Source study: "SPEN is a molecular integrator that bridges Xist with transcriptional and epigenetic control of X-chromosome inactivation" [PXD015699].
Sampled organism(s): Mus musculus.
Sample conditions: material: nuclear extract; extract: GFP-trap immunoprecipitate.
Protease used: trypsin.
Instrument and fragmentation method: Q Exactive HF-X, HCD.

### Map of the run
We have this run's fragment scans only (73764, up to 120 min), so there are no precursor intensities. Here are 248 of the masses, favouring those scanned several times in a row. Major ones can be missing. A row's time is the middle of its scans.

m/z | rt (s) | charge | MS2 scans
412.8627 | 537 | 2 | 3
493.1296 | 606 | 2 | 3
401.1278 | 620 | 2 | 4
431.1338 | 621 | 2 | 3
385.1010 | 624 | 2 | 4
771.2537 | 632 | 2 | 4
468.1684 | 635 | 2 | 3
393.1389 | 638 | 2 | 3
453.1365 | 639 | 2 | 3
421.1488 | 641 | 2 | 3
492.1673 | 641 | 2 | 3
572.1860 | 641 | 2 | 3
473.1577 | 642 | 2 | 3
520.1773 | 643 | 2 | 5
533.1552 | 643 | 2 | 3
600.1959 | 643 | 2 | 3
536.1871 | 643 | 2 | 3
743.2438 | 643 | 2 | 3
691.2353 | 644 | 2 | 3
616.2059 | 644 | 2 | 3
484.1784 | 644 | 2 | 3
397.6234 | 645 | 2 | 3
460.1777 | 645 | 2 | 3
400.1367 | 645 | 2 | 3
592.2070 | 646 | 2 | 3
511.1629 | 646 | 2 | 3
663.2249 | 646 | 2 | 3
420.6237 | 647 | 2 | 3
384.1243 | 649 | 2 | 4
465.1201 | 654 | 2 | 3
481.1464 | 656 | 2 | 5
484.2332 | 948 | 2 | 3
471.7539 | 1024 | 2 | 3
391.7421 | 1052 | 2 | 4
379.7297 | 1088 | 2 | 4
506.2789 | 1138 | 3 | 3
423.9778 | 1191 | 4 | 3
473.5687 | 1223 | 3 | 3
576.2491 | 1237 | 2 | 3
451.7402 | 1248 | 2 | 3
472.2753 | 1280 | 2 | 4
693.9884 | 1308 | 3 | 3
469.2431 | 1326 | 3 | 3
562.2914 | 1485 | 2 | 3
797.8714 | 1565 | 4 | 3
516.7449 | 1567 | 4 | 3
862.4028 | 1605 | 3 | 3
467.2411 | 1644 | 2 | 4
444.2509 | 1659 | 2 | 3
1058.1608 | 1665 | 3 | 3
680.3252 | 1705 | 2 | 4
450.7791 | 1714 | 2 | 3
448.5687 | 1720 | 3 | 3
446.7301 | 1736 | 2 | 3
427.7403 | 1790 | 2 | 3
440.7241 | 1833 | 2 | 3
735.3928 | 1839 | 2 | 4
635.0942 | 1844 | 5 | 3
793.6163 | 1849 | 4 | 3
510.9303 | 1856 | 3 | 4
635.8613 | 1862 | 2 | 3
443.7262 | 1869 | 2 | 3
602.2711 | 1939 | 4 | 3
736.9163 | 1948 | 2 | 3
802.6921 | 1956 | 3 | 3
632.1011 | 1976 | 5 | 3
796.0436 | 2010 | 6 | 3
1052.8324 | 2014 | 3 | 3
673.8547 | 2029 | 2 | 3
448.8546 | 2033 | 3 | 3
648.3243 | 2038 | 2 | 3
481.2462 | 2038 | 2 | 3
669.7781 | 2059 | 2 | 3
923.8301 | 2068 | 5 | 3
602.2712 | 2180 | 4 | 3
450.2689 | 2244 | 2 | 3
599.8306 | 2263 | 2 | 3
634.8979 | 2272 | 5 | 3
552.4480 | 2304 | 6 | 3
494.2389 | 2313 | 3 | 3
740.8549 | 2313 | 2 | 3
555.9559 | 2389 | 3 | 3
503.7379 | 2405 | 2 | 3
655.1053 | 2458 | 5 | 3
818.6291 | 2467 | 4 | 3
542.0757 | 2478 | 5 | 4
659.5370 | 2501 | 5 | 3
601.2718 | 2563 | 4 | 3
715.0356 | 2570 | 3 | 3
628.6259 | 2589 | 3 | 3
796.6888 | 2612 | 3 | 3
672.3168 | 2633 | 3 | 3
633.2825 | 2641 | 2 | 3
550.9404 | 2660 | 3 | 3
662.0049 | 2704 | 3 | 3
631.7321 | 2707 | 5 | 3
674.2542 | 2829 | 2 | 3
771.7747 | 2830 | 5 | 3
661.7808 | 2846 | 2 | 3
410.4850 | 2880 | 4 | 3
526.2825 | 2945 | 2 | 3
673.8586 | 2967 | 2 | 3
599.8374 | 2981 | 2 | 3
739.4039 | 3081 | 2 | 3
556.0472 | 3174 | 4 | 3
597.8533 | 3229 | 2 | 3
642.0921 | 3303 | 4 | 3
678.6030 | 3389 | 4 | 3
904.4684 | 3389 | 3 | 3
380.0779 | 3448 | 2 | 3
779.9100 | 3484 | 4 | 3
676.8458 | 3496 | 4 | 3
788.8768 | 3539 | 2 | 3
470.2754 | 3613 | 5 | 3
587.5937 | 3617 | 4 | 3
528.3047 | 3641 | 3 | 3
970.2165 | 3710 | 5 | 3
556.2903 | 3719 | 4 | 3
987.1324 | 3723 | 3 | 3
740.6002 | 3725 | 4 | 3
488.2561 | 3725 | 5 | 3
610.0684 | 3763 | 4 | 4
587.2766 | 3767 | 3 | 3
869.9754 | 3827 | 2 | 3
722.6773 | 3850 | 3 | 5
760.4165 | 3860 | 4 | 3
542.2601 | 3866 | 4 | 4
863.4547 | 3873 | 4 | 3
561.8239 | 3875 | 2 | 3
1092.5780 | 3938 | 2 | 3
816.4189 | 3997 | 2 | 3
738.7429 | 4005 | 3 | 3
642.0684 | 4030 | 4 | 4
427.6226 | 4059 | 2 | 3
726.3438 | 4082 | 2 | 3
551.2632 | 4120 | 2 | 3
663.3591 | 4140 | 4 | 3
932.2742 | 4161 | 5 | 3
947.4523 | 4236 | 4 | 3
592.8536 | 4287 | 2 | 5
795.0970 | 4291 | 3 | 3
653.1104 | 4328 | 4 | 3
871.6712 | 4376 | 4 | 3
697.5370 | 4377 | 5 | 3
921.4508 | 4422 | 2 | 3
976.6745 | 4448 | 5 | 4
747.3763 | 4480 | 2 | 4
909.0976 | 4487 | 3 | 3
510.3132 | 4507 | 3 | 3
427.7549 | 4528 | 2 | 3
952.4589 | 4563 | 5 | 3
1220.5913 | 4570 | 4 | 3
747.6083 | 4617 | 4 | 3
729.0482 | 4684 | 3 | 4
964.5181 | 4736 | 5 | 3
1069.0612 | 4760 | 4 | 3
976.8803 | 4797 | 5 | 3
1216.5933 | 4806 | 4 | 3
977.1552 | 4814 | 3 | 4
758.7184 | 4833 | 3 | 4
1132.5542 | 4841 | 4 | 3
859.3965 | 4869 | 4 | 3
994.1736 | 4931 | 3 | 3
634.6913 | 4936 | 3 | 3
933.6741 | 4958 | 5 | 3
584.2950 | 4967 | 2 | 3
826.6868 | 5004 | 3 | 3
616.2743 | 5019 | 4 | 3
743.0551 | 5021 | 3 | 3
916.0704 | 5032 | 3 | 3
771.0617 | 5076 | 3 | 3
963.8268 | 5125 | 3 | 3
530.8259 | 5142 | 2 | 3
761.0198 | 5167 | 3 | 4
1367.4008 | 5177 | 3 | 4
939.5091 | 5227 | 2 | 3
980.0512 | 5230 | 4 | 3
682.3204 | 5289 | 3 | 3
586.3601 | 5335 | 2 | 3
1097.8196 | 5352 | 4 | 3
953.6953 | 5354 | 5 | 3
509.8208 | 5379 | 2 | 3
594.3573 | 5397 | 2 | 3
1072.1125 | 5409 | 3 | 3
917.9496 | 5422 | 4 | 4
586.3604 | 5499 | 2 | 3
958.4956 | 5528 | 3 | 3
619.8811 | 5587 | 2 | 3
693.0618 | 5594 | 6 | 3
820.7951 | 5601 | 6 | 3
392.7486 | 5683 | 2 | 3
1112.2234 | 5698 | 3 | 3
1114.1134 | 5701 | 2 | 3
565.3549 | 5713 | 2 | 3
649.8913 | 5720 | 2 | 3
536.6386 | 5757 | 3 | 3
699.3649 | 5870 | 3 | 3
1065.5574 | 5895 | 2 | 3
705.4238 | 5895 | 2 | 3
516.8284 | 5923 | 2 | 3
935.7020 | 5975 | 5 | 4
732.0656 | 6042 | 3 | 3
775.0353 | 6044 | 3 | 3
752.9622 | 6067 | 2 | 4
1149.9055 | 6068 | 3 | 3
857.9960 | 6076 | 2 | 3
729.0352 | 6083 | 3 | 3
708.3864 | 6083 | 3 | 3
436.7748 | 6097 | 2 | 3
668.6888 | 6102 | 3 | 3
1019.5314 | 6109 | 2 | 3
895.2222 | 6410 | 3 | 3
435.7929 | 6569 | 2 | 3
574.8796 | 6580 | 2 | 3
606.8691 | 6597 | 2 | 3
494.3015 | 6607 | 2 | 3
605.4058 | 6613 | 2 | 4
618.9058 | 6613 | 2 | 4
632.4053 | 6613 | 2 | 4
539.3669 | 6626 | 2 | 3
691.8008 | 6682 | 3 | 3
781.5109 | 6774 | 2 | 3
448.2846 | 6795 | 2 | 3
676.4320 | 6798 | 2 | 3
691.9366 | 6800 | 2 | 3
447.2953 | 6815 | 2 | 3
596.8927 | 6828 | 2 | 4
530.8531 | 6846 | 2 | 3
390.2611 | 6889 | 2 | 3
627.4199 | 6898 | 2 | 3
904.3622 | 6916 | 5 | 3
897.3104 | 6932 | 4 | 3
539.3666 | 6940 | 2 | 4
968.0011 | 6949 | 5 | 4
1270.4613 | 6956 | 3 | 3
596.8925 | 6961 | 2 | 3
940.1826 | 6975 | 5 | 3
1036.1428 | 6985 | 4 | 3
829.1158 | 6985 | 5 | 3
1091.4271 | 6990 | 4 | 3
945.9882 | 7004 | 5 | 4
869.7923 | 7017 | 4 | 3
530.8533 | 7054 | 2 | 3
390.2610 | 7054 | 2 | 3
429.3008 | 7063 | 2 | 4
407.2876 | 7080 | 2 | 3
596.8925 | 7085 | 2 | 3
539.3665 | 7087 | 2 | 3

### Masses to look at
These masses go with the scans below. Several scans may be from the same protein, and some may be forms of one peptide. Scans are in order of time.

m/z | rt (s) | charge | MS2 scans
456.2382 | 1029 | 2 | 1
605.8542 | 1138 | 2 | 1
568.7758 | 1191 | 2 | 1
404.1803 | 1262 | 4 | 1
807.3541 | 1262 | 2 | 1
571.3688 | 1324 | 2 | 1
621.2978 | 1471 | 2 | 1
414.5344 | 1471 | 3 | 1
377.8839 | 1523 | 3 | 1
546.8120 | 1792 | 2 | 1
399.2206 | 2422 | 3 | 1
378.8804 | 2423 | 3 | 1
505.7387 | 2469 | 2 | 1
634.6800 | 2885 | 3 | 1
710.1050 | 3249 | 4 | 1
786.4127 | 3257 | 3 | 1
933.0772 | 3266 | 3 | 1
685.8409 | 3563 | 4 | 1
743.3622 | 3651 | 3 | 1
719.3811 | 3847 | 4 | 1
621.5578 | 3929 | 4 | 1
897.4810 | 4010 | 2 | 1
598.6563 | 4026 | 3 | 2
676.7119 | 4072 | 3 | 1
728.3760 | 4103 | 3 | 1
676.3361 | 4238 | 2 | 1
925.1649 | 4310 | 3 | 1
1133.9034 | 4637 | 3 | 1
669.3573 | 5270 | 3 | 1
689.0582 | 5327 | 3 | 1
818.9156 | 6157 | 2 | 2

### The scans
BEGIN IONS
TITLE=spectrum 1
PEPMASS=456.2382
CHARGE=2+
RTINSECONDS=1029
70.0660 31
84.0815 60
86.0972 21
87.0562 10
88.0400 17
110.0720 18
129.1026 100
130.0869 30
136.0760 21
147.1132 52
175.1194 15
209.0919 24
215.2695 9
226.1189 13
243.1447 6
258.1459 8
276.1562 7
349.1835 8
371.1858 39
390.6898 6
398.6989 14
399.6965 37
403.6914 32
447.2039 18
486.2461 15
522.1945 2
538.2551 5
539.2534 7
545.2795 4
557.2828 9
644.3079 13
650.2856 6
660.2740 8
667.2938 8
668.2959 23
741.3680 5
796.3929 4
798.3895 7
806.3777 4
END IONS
Rank 1: LGPSAHSSR (very strong)
Annotation: immonium P at 70.0660, immonium L/I at 86.0972, immonium H at 110.0720, y1 at 175.1194, y3 at 349.1835, y7++ at 371.1858, y8-H2O++ at 390.6898, y8++ at 399.6965, y4 at 486.2461, b6-H2O at 545.2795, y5 at 557.2828, y6 at 644.3079, y7 at 741.3680, y8 at 798.3895

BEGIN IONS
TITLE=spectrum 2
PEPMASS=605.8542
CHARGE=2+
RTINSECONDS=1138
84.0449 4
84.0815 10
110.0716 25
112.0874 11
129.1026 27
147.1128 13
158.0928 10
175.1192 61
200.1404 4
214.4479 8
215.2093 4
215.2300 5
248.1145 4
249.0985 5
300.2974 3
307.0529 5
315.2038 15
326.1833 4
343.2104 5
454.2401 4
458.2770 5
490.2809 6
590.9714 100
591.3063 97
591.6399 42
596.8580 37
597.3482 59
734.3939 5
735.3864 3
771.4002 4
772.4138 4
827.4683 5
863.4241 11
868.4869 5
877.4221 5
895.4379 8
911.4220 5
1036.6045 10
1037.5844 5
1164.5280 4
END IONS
Rank 1: QVRIEKNPAR (strong)
Annotation: immonium E-H2O at 84.0449, immonium K-NH3 at 84.0815, immonium R-NH3 at 112.0874, y1-NH3 at 158.0928, y1 at 175.1192, a2 at 200.1404, y3-NH3 at 326.1833, y3 at 343.2104, precursor-H2O++ at 596.8580, precursor-NH3++ at 597.3482, y7 at 827.4683, b7 at 868.4869, b9 at 1036.6045

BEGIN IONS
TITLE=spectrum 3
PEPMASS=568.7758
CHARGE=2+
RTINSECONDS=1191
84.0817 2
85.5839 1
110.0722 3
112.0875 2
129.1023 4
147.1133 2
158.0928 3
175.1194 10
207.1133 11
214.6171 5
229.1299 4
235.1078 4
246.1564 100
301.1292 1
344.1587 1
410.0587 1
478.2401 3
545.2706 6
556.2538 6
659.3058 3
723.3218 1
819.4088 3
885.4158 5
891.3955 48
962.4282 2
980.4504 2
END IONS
Rank 1: SFSRNPSDAR (very strong)
Annotation: immonium R-NH3 at 112.0875, y1-NH3 at 158.0928, y1 at 175.1194, a2 at 207.1133, y2-NH3 at 229.1299, b2 at 235.1078, y2 at 246.1564, y3-NH3 at 344.1587, b4 at 478.2401, y5 at 545.2706, y6 at 659.3058, y8-NH3 at 885.4158, b8 at 891.3955, b9 at 962.4282

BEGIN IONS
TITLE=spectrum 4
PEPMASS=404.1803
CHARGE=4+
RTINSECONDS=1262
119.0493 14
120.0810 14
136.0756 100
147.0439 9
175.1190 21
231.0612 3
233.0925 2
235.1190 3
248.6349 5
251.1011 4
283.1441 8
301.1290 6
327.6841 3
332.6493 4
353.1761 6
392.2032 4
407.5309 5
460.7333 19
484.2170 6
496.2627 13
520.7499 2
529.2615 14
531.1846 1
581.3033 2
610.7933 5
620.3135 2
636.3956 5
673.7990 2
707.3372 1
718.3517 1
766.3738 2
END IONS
Rank 1: YDDYHHERWHR (very strong)
Annotation: immonium Y at 136.0756, y1 at 175.1190, internal-DD at 231.0612, a2 at 251.1011, internal-YH at 301.1290, y4++ at 327.6841, y7+++ at 353.1761, y5++ at 392.2032, y8+++ at 407.5309, y6++ at 460.7333, y10+++ at 484.2170, y7-NH3++ at 520.7499, y7++ at 529.2615, internal-DDYH at 531.1846, y8++ at 610.7933, y5-NH3 at 766.3738

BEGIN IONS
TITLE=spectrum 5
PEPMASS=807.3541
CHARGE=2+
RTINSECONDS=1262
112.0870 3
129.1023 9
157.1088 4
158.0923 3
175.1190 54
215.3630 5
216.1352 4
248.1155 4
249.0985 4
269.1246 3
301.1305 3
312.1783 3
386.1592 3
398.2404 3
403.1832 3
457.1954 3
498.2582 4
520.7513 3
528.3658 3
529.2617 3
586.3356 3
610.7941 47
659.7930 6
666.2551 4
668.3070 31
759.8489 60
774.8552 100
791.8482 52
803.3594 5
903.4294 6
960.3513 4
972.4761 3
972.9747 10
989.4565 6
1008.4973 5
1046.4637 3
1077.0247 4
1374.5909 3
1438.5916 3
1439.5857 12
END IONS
Same neutral mass as scan 4, in a different charge state and at about the same time. Shared peaks include that scan's y1, y7++ and y8++.
Rank 1: YDDYHHERWHR (very strong)
Annotation: immonium R-NH3 at 112.0870, y1-H2O at 157.1088, y1-NH3 at 158.0923, y1 at 175.1190, y2 at 312.1783, y3 at 498.2582, y7-NH3++ at 520.7513, y7++ at 529.2617, y8++ at 610.7941, y9-NH3++ at 659.7930, y9++ at 668.3070, y6-NH3 at 903.4294, b7 at 960.3513, b10 at 1439.5857

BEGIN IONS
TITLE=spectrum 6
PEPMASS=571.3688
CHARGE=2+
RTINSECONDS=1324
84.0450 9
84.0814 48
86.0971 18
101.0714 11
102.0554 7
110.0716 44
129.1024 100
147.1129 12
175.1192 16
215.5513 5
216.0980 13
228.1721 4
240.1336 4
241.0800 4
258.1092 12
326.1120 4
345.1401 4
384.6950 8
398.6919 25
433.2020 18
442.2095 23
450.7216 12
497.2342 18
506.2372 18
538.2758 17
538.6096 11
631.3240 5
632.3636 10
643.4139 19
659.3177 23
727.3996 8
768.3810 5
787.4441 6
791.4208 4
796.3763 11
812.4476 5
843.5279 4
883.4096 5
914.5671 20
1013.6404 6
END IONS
Rank 1: KVATVPGTLKK (strong)
Annotation: immonium K-NH3 at 84.0814, immonium L/I at 86.0971, y1-H2O at 129.1024, y1 at 147.1129, b2 at 228.1721, y6 at 643.4139, y8 at 843.5279, y9 at 914.5671, y10 at 1013.6404

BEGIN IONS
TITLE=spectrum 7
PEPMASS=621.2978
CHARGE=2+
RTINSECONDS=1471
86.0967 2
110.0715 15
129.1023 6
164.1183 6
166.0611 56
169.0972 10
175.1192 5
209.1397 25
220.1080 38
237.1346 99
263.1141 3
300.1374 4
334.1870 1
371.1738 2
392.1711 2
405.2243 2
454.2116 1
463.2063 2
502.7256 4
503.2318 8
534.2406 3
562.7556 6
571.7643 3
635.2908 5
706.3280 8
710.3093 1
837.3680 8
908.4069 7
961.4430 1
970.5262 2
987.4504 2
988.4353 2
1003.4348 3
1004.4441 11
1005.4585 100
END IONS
Rank 1: VHPAMATAAGGCR (very strong)
Annotation: immonium H at 110.0715, internal-PA at 169.0972, y1 at 175.1192, a2 at 209.1397, b2 at 237.1346, internal-PAM at 300.1374, b3 at 334.1870, internal-PAMA at 371.1738, y4 at 392.1711, b4 at 405.2243, y5 at 463.2063, y11++ at 503.2318, y6 at 534.2406, y12-H2O++ at 562.7556, y12++ at 571.7643, y7 at 635.2908, y8 at 706.3280, y9 at 837.3680, y10 at 908.4069, y11-H2O at 987.4504, y11-NH3 at 988.4353, y11 at 1005.4585

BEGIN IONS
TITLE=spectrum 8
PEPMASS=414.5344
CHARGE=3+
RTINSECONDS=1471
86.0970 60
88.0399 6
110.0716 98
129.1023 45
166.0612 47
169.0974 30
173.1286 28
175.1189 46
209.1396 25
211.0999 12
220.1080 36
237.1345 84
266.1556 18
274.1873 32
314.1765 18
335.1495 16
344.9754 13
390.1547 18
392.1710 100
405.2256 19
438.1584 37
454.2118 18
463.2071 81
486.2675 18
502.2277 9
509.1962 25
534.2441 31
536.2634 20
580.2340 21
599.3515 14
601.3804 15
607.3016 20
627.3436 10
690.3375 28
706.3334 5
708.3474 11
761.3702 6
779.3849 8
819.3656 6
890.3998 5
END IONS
The same neutral mass as scan 7, in a different charge state and at about the same time. Shared peaks include that scan's b2, b4, y1, y4, y5, y6 and y8.
Rank 1: VHPAMATAAGGCR (very strong)
Annotation: immonium H at 110.0716, internal-PA at 169.0974, y1 at 175.1189, a2 at 209.1396, b2 at 237.1345, y3 at 335.1495, y4 at 392.1710, b4 at 405.2256, y5 at 463.2071, y6 at 534.2441, b5 at 536.2634, b6 at 607.3016, b7-H2O at 690.3375, y8 at 706.3334, b7 at 708.3474, b8-H2O at 761.3702, b8 at 779.3849, y9-H2O at 819.3656, y10-H2O at 890.3998

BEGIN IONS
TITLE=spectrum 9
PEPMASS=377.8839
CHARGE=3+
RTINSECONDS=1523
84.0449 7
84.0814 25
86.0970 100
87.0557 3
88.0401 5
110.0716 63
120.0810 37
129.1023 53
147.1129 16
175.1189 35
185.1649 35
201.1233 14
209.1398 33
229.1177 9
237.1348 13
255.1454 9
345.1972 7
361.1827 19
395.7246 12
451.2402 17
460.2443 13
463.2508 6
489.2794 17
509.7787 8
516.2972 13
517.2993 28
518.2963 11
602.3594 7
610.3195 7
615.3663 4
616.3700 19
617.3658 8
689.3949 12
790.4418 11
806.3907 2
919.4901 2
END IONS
Rank 1: LVETSLKGER (very strong)
Annotation: immonium E-H2O at 84.0449, immonium K-NH3 at 84.0814, immonium L/I at 86.0970, y1 at 175.1189, a2 at 185.1649, internal-SL at 201.1233, internal-VE at 229.1177, y6++ at 345.1972, y3 at 361.1827, y7++ at 395.7246, y8-H2O++ at 451.2402, y8++ at 460.2443, y4 at 489.2794, y9++ at 509.7787, y5 at 602.3594, y6 at 689.3949, y7 at 790.4418, y8 at 919.4901

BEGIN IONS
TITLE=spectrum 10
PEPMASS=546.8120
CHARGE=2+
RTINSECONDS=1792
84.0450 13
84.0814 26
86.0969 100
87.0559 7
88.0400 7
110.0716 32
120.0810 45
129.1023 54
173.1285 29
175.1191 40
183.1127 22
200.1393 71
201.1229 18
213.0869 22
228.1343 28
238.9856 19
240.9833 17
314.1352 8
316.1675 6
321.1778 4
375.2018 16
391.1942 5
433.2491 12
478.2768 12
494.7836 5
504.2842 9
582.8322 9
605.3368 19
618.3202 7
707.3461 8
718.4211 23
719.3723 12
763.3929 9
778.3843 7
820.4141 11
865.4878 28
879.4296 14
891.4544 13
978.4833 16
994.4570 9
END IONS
Rank 1: NLFLTNSRK (very strong)
Annotation: immonium K-NH3 at 84.0814, immonium L/I at 86.0969, a1 at 87.0559, immonium F at 120.0810, y1-H2O at 129.1023, a2 at 200.1393, b2 at 228.1343, b3 at 375.2018, y7++ at 433.2491, y4 at 504.2842, y5 at 605.3368, y6 at 718.4211, y7 at 865.4878

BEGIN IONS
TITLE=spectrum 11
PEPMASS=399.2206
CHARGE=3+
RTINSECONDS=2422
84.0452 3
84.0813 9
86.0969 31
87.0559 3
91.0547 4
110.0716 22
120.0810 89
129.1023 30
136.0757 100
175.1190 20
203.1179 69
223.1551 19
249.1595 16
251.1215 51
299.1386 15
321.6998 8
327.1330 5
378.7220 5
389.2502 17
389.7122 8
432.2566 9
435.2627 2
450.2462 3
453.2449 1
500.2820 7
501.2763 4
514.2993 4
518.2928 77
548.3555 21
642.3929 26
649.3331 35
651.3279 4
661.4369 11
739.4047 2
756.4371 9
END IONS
Rank 1: YYLNPLERK (very strong)
Annotation: immonium E-H2O at 84.0452, immonium K-NH3 at 84.0813, immonium L/I at 86.0969, immonium N at 87.0559, y1-H2O at 129.1023, immonium Y at 136.0757, a2 at 299.1386, y5++ at 321.6998, b2 at 327.1330, y6++ at 378.7220, y3 at 432.2566, y7++ at 435.2627, y5 at 642.3929, y6-NH3 at 739.4047, y6 at 756.4371

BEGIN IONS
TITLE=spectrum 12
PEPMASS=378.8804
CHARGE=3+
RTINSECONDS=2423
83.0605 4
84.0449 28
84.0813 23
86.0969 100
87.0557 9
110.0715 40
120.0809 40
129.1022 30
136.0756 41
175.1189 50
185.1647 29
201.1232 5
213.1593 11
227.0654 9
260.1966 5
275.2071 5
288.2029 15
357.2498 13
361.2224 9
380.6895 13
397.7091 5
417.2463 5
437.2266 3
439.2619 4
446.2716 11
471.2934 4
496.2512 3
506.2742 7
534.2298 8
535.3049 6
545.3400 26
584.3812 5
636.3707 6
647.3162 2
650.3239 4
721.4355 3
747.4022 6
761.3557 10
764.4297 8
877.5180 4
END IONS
Rank 1: QDGLHLNPLK (very strong)
Annotation: immonium Q-NH3 at 84.0449, immonium K-NH3 at 84.0813, immonium L/I at 86.0969, immonium N at 87.0557, immonium H at 110.0715, y1-H2O at 129.1022, b2-NH3 at 227.0654, y2 at 260.1966, y3 at 357.2498, y6++ at 361.2224, b7-H2O++ at 380.6895, y8++ at 446.2716, y4 at 471.2934, b5-NH3 at 534.2298, y5 at 584.3812, b6-NH3 at 647.3162, y6 at 721.4355, b7-NH3 at 761.3557

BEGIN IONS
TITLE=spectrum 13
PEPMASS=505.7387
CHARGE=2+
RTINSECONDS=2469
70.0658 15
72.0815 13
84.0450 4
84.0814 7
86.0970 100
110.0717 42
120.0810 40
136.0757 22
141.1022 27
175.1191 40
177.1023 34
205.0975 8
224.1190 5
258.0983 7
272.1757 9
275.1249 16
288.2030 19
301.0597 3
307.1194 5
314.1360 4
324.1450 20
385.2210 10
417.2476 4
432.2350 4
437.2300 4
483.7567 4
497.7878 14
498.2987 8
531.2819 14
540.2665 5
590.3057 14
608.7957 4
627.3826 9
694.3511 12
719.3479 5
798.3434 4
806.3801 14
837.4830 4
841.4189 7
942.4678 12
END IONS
Rank 1: GFSESAWAR (very strong)
Annotation: immonium E-H2O at 84.0450, immonium F at 120.0810, y1 at 175.1191, a2 at 177.1023, b2 at 205.0975, y3 at 432.2350, y5 at 590.3057, y6 at 719.3479, y7 at 806.3801

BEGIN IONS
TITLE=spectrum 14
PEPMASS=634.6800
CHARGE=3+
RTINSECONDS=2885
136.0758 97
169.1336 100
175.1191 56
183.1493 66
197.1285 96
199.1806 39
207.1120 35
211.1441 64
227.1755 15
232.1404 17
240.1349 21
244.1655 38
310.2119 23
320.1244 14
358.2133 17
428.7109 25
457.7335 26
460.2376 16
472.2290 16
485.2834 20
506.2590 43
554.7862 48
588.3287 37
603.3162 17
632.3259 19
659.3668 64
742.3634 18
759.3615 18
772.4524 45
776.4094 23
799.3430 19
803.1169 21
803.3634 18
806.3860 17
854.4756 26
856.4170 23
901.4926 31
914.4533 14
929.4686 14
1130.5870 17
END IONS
Rank 1: KALEQLNGFELAGRPMK (strong)
Annotation: y5 at 588.3287, y6 at 659.3668, y7 at 772.4524, b8 at 854.4756, y8 at 901.4926, b10 at 1130.5870

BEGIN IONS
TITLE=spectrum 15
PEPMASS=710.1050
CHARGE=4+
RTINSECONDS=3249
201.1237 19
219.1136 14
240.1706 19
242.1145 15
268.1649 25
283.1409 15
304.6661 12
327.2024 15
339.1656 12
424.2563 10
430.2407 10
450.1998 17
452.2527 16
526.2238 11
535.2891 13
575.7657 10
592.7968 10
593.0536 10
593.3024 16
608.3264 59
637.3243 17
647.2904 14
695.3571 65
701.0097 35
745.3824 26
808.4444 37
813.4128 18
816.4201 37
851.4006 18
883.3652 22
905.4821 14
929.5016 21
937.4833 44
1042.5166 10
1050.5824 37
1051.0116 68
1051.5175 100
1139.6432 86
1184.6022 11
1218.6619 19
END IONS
Rank 1: GVEPSPGIPGADHYQNPALEISPHQAR (strong)
Annotation: internal-IS at 201.1237, internal-SPG at 242.1145, internal-PGI at 268.1649, internal-NPA at 283.1409, y5++ at 304.6661, internal-PSPG at 339.1656, internal-PSPGI at 452.2527, y5 at 608.3264, y6 at 695.3571, y19+++ at 701.0097, y7 at 808.4444, b9-H2O at 816.4201, y8 at 937.4833, y19++ at 1051.0116, y19++ isotope at 1051.5175, y22++ at 1184.6022, y11 at 1218.6619

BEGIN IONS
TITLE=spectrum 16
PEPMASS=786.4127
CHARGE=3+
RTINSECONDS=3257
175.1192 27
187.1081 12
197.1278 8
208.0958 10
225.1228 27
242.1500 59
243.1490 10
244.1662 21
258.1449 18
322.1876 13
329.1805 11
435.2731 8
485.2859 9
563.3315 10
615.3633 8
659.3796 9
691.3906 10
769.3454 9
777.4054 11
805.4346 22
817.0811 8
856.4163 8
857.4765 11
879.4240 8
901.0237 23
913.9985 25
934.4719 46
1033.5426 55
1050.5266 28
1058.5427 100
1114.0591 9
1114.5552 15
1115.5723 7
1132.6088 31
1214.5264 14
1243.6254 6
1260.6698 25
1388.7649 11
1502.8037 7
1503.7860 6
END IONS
Rank 1: LQSSDGGPLNKQVVENQQLFR (very strong)
Annotation: y1 at 175.1192, b2-NH3 at 225.1228, b2 at 242.1500, y2 at 322.1876, b3 at 329.1805, y3 at 435.2731, y4 at 563.3315, y5 at 691.3906, y6 at 805.4346, y16++ at 913.9985, y7 at 934.4719, y8 at 1033.5426, y19++ at 1058.5427, y20-NH3++ at 1114.0591, y20-NH3++ isotope at 1114.5552, y9-NH3 at 1115.5723, y9 at 1132.6088, y10 at 1260.6698, y11 at 1388.7649, y12 at 1502.8037

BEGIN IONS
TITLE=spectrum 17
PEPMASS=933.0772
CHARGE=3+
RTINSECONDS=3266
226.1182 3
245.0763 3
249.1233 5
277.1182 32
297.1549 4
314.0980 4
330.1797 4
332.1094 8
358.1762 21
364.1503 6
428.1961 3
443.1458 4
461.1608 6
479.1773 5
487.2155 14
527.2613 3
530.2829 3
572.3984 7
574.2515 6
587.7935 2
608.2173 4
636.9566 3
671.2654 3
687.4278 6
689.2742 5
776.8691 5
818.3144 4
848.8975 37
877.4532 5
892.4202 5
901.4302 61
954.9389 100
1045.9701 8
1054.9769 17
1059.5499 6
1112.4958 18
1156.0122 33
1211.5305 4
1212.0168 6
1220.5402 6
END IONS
Rank 1: [Gln->pyro-Glu]-QVFESDEAPDGSSYQDEQDDLKRR (very strong)
Annotation: internal-DE at 245.0763, internal-FE-CO at 249.1233, internal-FE at 277.1182, internal-ESD-H2O at 314.0980, a3 at 330.1797, internal-ESD at 332.1094, b3 at 358.1762, internal-FES at 364.1503, internal-FESD at 479.1773, b4 at 487.2155, y8++ at 530.2829, y4 at 572.3984, b5 at 574.2515, y9++ at 587.7935, b6-H2O at 671.2654, y5 at 687.4278, b6 at 689.2742, y12++ at 776.8691, b7 at 818.3144, y14++ at 848.8975, y16++ at 954.9389, y18-H2O++ at 1045.9701, y18++ at 1054.9769, y8 at 1059.5499, y19++ at 1112.4958, y20++ at 1156.0122, y21-H2O++ at 1211.5305, y21-NH3++ at 1212.0168, y21++ at 1220.5402

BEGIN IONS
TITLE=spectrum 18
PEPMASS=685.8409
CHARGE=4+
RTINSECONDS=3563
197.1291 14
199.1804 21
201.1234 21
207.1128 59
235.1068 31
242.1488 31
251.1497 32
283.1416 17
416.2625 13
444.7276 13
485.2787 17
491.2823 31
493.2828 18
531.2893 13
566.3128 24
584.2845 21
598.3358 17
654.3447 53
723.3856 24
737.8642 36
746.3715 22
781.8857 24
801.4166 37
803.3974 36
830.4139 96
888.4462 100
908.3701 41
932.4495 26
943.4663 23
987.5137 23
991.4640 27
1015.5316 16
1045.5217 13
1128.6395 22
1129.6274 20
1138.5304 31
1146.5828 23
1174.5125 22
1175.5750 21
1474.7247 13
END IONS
Rank 1: FSFANHSSLFKPAMSTVSFYSKEK (strong)
Annotation: internal-SL at 201.1234, a2 at 207.1128, b2 at 235.1068, y7++ at 444.7276, y4 at 491.2823, y5 at 654.3447, y13++ at 737.8642, y6 at 801.4166, y7 at 888.4462, y8 at 987.5137, b9 at 991.4640, b10 at 1138.5304, y13 at 1474.7247

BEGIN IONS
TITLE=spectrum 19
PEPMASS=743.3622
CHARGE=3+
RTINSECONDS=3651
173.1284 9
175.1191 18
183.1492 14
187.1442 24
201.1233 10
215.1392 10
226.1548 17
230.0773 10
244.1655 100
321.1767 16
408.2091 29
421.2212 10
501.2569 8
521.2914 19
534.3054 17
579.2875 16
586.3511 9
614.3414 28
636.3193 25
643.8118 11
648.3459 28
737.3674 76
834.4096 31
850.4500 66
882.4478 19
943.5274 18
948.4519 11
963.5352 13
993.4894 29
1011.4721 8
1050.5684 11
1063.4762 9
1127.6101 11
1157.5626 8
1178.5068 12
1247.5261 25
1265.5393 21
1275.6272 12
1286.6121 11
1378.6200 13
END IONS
Rank 1: RYTLNADNDDSLLTDISSSK (very strong)
Annotation: internal-SL-CO at 173.1284, internal-TL-CO at 187.1442, internal-SL at 201.1233, internal-TL at 215.1392, internal-DN at 230.0773, y3 at 321.1767, y4 at 408.2091, b3 at 421.2212, y5 at 521.2914, b4 at 534.3054, y6 at 636.3193, b5 at 648.3459, y7 at 737.3674, b7 at 834.4096, y8 at 850.4500, b8 at 948.4519, y9 at 963.5352, y10 at 1050.5684, b9 at 1063.4762, b10 at 1178.5068, b11-H2O at 1247.5261, b11 at 1265.5393, b12 at 1378.6200
Likely co-fragmented peptide: SRAWLKEGGGDEPLNFLDPK, charge 3, m/z 743.72; its peaks: y2 at 244.1655, b4 at 501.2569, b5 at 614.3414, y8 at 943.5274, b11 at 1157.5626, b12 at 1286.6121

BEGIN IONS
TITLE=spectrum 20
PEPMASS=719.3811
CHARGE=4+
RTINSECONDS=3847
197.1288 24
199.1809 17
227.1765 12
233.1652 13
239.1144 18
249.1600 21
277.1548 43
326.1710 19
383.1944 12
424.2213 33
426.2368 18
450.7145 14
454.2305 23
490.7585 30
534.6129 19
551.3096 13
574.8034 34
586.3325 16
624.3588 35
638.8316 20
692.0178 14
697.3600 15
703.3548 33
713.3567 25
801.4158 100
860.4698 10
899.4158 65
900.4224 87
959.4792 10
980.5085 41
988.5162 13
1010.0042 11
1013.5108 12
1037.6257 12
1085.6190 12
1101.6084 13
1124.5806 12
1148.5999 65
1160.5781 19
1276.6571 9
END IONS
Rank 1: ILGGQLMSVSSSLPVEGAPAPQMPHSRK (strong)
Annotation: internal-PV at 197.1288, a2 at 199.1809, b2 at 227.1765, internal-PVE at 326.1710, internal-PVEG at 383.1944, internal-PVEGA at 454.2305, y8++ at 490.7585, y15+++ at 534.6129, y10++ at 574.8034, y5 at 624.3588, y12++ at 638.8316, y13++ at 703.3548, y15++ at 801.4158, y8 at 980.5085, y10 at 1148.5999, y12 at 1276.6571

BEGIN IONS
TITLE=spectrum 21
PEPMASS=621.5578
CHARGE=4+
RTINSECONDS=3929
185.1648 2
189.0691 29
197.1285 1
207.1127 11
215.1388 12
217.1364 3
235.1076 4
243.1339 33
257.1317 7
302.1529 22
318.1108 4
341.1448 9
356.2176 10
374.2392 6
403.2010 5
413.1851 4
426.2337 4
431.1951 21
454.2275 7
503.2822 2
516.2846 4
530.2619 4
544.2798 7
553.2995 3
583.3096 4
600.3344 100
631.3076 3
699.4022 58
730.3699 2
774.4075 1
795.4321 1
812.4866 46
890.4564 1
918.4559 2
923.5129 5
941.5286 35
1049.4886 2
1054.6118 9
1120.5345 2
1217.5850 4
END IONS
Against scan 18, the neutral mass is about 257.13 Da lighter. Recurring here: that scan's b2. Shifted by that mass: that scan's y6 to 544.2798 (y4 here), y7 to 631.3076 (y5 here), y8 to 730.3699 (y6 here), y13 to 1217.5850 (y11 here).
Rank 1: FSFANHSSLFKPAMSTVSFYSK (strong)
Annotation: a2 at 207.1127, b2 at 235.1076, y4 at 544.2798, y5 at 631.3076, y6 at 730.3699, y16++ at 890.4564, y8 at 918.4559, y9 at 1049.4886, y10 at 1120.5345, y11 at 1217.5850
Likely co-fragmented peptide: GMLEIVPENIK, charge 2, m/z 621.84; its peaks: b2 at 189.0691, b3 at 302.1529, y3 at 374.2392, b4 at 431.1951, y4 at 503.2822, y5 at 600.3344, y6 at 699.4022, y7 at 812.4866, y8 at 941.5286, y9 at 1054.6118

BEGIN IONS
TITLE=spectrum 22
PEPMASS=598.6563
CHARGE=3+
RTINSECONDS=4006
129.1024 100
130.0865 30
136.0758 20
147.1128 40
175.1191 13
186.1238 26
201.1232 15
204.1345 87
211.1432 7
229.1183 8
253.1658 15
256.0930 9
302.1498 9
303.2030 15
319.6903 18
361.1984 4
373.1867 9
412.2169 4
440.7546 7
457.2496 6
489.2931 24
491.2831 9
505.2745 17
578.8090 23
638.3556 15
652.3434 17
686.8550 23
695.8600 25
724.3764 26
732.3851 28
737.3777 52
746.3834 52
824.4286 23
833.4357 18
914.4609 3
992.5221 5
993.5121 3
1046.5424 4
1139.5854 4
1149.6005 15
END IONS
Rank 1: IRPRDLEEFFSTVGK (very strong)
Annotation: y1-H2O at 129.1024, y1-NH3 at 130.0865, y1 at 147.1128, b3-H2O++ at 175.1191, y2-H2O at 186.1238, internal-TV at 201.1232, y2 at 204.1345, internal-DL at 229.1183, b2-NH3 at 253.1658, y3 at 303.2030, b5++ at 319.6903, b7++ at 440.7546, y5 at 491.2831, b8++ at 505.2745, b9++ at 578.8090, y6 at 638.3556, b10++ at 652.3434, b11-H2O++ at 686.8550, b11++ at 695.8600, b12-H2O++ at 737.3777, b12++ at 746.3834, b14++ at 824.4286, y8 at 914.4609, b8-NH3 at 992.5221, b9-NH3 at 1139.5854

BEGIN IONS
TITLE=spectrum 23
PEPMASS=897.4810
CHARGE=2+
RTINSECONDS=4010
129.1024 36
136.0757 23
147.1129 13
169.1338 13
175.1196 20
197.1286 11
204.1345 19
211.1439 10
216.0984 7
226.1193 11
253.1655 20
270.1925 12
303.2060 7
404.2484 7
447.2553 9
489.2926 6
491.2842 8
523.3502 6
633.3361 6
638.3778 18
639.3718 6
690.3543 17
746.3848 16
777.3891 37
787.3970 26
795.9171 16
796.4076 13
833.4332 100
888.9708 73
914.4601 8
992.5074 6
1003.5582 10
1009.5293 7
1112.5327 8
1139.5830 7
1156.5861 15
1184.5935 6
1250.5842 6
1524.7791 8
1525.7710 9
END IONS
The same neutral mass as scan 22, in a different charge state and at about the same time. Recurring here: that scan's b12++, y1, y2, y3, y5 and y8.
Rank 1: IRPRDLEEFFSTVGK (very strong)
Annotation: y1-H2O at 129.1024, y1 at 147.1129, y2 at 204.1345, b2-NH3 at 253.1655, b2 at 270.1925, y3 at 303.2060, y4 at 404.2484, y5 at 491.2842, b4 at 523.3502, b5 at 638.3778, b12++ at 746.3848, b13-NH3++ at 787.3970, b13++ at 795.9171, precursor-NH3++ at 888.9708, y8 at 914.4601, b8-NH3 at 992.5074, b8 at 1009.5293, b9-NH3 at 1139.5830, y10 at 1156.5861, y13 at 1524.7791, y13 isotope at 1525.7710

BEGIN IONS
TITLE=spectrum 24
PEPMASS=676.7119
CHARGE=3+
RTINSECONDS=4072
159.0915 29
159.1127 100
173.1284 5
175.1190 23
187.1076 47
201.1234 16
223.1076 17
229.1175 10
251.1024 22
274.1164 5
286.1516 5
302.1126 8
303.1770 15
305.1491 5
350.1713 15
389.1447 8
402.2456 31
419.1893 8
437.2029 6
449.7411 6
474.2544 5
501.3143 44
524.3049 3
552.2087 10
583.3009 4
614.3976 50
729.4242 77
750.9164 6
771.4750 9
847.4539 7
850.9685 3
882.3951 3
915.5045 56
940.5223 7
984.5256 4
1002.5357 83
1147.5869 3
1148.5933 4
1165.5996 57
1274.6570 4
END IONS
Rank 1: EVVSLLLDDEELEKKLR (strong)
Annotation: y1 at 175.1190, a2 at 201.1234, b2 at 229.1175, y12++ at 750.9164, y14++ at 850.9685, b9 at 984.5256, y10 at 1274.6570
Likely co-fragmented peptide: SVYSWDIVVQR, charge 2, m/z 676.35; its peaks: b2 at 187.1076, y2 at 303.1770, b3 at 350.1713, y3 at 402.2456, b4 at 437.2029, y4 at 501.3143, y5 at 614.3976, y6 at 729.4242, y7 at 915.5045, y8 at 1002.5357, y9 at 1165.5996

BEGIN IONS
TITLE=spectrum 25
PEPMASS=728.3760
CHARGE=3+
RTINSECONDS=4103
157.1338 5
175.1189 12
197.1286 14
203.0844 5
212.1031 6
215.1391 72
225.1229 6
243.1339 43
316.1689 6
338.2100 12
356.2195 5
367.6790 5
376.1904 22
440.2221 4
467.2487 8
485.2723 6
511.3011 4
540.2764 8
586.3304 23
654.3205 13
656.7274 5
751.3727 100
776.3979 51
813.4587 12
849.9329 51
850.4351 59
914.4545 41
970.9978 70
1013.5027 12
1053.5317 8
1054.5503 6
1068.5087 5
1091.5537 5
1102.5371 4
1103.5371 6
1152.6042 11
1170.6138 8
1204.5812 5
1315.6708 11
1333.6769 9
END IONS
Rank 1: EILEFPARDVYVPNTTYR (very strong)
Annotation: y1 at 175.1189, internal-VP at 197.1286, internal-PN at 212.1031, a2 at 215.1391, b2-H2O at 225.1229, b2 at 243.1339, b3-H2O at 338.2100, b3 at 356.2195, y6-NH3++ at 367.6790, y6++ at 376.1904, internal-PARD at 440.2221, b4-H2O at 467.2487, y4 at 540.2764, y5 at 654.3205, y6 at 751.3727, y13++ at 776.3979, y14++ at 849.9329, y7 at 850.4351, y15++ at 914.4545, y16++ at 970.9978, y8 at 1013.5027, b9-H2O at 1053.5317, b10-H2O at 1152.6042, b10 at 1170.6138, b11-H2O at 1315.6708, b11 at 1333.6769

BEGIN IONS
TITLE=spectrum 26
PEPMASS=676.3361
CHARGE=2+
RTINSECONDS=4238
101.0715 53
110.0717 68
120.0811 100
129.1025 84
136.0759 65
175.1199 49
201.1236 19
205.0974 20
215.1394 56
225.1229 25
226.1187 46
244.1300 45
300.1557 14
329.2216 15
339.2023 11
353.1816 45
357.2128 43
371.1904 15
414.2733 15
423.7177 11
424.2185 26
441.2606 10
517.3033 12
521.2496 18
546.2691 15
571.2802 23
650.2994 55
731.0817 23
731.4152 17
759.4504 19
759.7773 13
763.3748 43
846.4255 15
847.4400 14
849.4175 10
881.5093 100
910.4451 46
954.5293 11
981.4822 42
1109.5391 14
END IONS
Rank 1: ELQAFLEQMSR (very strong)
Annotation: immonium Q at 101.0715, immonium F at 120.0811, y1 at 175.1199, a2 at 215.1394, b2-H2O at 225.1229, b3-H2O at 353.1816, b3 at 371.1904, b4-H2O at 424.2185, y4 at 521.2496, y9-H2O++ at 546.2691, y5 at 650.2994, y6 at 763.3748, y7 at 910.4451, y8 at 981.4822, y9 at 1109.5391

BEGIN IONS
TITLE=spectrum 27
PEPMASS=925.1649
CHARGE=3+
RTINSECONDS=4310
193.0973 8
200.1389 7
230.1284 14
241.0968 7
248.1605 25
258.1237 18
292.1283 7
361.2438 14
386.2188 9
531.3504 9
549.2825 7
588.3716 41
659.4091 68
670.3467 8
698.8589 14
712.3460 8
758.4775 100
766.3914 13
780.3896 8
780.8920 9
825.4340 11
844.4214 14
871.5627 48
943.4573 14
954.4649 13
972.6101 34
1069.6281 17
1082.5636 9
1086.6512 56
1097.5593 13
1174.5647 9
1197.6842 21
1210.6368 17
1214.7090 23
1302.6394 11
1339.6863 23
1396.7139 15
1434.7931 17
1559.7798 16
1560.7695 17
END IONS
Rank 1: WAKPKELEDLEGYQNTIVAGGLITK (very strong)
Annotation: internal-AK at 200.1389, a2 at 230.1284, y2 at 248.1605, b2 at 258.1237, internal-YQ at 292.1283, y3 at 361.2438, b3 at 386.2188, y5 at 531.3504, b9++ at 549.2825, y6 at 588.3716, y7 at 659.4091, b11++ at 670.3467, b12++ at 698.8589, internal-PKELED at 712.3460, y8 at 758.4775, b13++ at 780.3896, b13++ isotope at 780.8920, b14++ at 844.4214, y9 at 871.5627, b16-NH3++ at 943.4573, y10 at 972.6101, y11-NH3 at 1069.6281, y11 at 1086.6512, b9 at 1097.5593, y12-NH3 at 1197.6842, b10 at 1210.6368, y12 at 1214.7090, b11 at 1339.6863, b12 at 1396.7139, y14 at 1434.7931, b13 at 1559.7798

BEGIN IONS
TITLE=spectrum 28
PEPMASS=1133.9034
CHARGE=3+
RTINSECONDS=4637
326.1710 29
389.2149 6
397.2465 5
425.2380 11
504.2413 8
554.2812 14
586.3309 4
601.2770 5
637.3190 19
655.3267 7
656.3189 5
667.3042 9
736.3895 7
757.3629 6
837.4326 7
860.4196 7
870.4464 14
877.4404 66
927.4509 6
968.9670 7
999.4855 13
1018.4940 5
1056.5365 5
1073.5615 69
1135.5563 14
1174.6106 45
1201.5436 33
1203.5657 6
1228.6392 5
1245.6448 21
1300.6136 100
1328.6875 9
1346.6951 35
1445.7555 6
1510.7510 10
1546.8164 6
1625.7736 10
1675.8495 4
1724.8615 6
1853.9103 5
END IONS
Rank 1: RQQENTIESDVPIDVETVTATPVPLYDNQK (very strong)
Annotation: internal-PID at 326.1710, y3 at 389.2149, internal-DVPI at 425.2380, y4 at 504.2413, internal-PIDVE at 554.2812, b10++ at 601.2770, internal-PIDVET at 655.3267, b5 at 656.3189, y5 at 667.3042, b6 at 757.3629, y7-NH3 at 860.4196, b7 at 870.4464, y7 at 877.4404, b16++ at 927.4509, b17-H2O++ at 968.9670, b8 at 999.4855, b18-H2O++ at 1018.4940, y9-NH3 at 1056.5365, y9 at 1073.5615, y10 at 1174.6106, b10 at 1201.5436, y11 at 1245.6448, b11 at 1300.6136, y12-H2O at 1328.6875, y12 at 1346.6951, y13 at 1445.7555, b13 at 1510.7510, y14 at 1546.8164, b14 at 1625.7736, y15 at 1675.8495, b15 at 1724.8615

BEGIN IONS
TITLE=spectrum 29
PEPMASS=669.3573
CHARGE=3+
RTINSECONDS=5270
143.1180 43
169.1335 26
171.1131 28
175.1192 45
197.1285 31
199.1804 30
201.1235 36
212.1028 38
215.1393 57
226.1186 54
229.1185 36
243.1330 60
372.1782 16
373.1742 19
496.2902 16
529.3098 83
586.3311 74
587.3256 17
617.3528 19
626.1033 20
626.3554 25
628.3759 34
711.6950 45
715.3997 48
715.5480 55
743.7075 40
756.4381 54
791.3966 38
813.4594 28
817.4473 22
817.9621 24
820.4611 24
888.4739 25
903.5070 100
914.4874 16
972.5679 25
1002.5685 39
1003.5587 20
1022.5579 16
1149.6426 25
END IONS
Rank 1: GSVELLEEFVFQVPKER (very strong)
Annotation: y1 at 175.1192, b3-H2O at 226.1186, internal-LEE at 372.1782, b4 at 373.1742, y4 at 529.3098, y5 at 628.3759, y6 at 756.4381, y13++ at 817.4473, y7 at 903.5070, y8 at 1002.5685, y9 at 1149.6426

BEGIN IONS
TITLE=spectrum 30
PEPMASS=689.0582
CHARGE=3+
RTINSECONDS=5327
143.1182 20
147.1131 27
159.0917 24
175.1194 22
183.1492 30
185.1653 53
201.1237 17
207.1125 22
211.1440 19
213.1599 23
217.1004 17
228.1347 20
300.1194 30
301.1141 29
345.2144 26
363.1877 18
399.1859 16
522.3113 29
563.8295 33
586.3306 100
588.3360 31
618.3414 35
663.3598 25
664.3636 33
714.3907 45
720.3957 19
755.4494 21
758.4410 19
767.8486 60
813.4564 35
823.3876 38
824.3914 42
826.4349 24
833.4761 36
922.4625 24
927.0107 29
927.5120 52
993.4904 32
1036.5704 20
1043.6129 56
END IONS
Rank 1: VLPPLEQVWNLLHLEHK (strong)
Annotation: y1 at 147.1131, immonium W at 159.0917, a2 at 185.1653, y3++ at 207.1125, b2 at 213.1599, y9-H2O++ at 586.3306, y15+++ at 618.3414, y5 at 663.3598, y6-H2O at 758.4410, y15++ at 927.0107, y15++ isotope at 927.5120

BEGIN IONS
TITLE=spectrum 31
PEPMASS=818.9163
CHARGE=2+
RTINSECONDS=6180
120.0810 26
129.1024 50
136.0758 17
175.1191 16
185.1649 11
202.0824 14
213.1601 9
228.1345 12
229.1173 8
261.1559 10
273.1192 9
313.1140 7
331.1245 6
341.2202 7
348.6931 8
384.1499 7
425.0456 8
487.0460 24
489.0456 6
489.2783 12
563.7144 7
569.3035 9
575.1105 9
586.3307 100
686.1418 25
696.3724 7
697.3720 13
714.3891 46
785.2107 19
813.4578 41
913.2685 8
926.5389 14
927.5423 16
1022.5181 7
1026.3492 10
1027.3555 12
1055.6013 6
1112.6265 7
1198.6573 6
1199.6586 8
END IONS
Rank 1: no reliable match

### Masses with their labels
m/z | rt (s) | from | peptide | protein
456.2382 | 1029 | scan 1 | LGPSAHSSR | Kdm6b
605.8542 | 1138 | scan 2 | QVRIEKNPAR | Pspc1
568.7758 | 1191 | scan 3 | SFSRNPSDAR | Sf1
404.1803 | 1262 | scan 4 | YDDYHHERWHR | Sf1
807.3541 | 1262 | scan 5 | YDDYHHERWHR | Sf1
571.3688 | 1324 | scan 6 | KVATVPGTLKK | Rpl7
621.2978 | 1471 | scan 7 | VHPAMATAAGGCR | Sf1
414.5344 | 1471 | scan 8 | VHPAMATAAGGCR | Sf1
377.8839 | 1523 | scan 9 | LVETSLKGER | Stk35
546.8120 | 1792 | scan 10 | NLFLTNSRK | Ino80
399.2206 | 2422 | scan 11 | YYLNPLERK | Esco2
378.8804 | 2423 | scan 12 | QDGLHLNPLK | Cmss1
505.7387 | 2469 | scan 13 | GFSESAWAR | Mtcl1
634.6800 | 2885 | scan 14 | KALEQLNGFELAGRPMK | Rbm39
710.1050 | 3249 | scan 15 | GVEPSPGIPGADHYQNPALEISPHQAR | Kdm6b
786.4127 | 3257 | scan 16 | LQSSDGGPLNKQVVENQQLFR | Mtcl1
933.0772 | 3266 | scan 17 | [Gln->pyro-Glu]-QVFESDEAPDGSSYQDEQDDLKRR | Dock7
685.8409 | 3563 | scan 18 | FSFANHSSLFKPAMSTVSFYSKEK | Esco2
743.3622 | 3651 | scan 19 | RYTLNADNDDSLLTDISSSK | Esco2
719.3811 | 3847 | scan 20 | ILGGQLMSVSSSLPVEGAPAPQMPHSRK | Eri1
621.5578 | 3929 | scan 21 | FSFANHSSLFKPAMSTVSFYSK | Esco2
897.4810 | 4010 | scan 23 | IRPRDLEEFFSTVGK | Rbm39
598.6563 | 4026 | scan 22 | IRPRDLEEFFSTVGK | Rbm39
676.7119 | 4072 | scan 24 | EVVSLLLDDEELEKKLR | Ino80
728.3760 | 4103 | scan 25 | EILEFPARDVYVPNTTYR | Dock7
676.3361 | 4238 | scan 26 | ELQAFLEQMSR | Mtcl1
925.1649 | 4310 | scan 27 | WAKPKELEDLEGYQNTIVAGGLITK | Prpf40a
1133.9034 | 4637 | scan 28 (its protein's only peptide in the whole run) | RQQENTIESDVPIDVETVTATPVPLYDNQK | Kansl3 (rests on one peptide)
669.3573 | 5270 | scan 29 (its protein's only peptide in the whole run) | GSVELLEEFVFQVPKER | Ints15 (rests on one peptide)
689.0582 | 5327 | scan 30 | VLPPLEQVWNLLHLEHK | Kdm6b
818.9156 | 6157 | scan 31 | unknown | -

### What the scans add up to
- Scans 1, 15 and 30: 3 peptides of Lysine-specific demethylase 6B (Kdm6b, Q5NCY0). These scans cover residues 169-185 and 415-450 of its 1641 residues.
- Scans 3, 4, 5, 7 and 8: 3 peptides of Splicing factor 1 (Sf1, F6SRV1). These scans cover residues 132-165 of its 171 residues.
- Scans 10 and 24: 2 peptides of Chromatin-remodeling ATPase INO80 (Ino80, Q6ZPV2). These scans cover residues 303-311 and 1266-1282 of its 1559 residues.
- Scans 11, 18, 19 and 21: 4 peptides of N-acetyltransferase ESCO2 (Esco2, Q8CIB9). These scans cover residues 12-31 and 78-110 of its 592 residues.
- Scans 13, 16 and 26: 3 peptides of Microtubule cross-linking factor 1 (Mtcl1, Q3UHU5). These scans cover residues 875-885, 1112-1132 and 1731-1739 of its 1945 residues.
- Scans 14, 22 and 23: 2 peptides of RNA-binding protein 39 (Rbm39, Q8VH51). These scans cover residues 164-178 and 306-322 of its 530 residues.
- Scans 17 and 25: 2 peptides of Dedicator of cytokinesis protein 7 (Dock7, Q8R1A4). These scans cover residues 156-179 and 544-561 of its 2130 residues.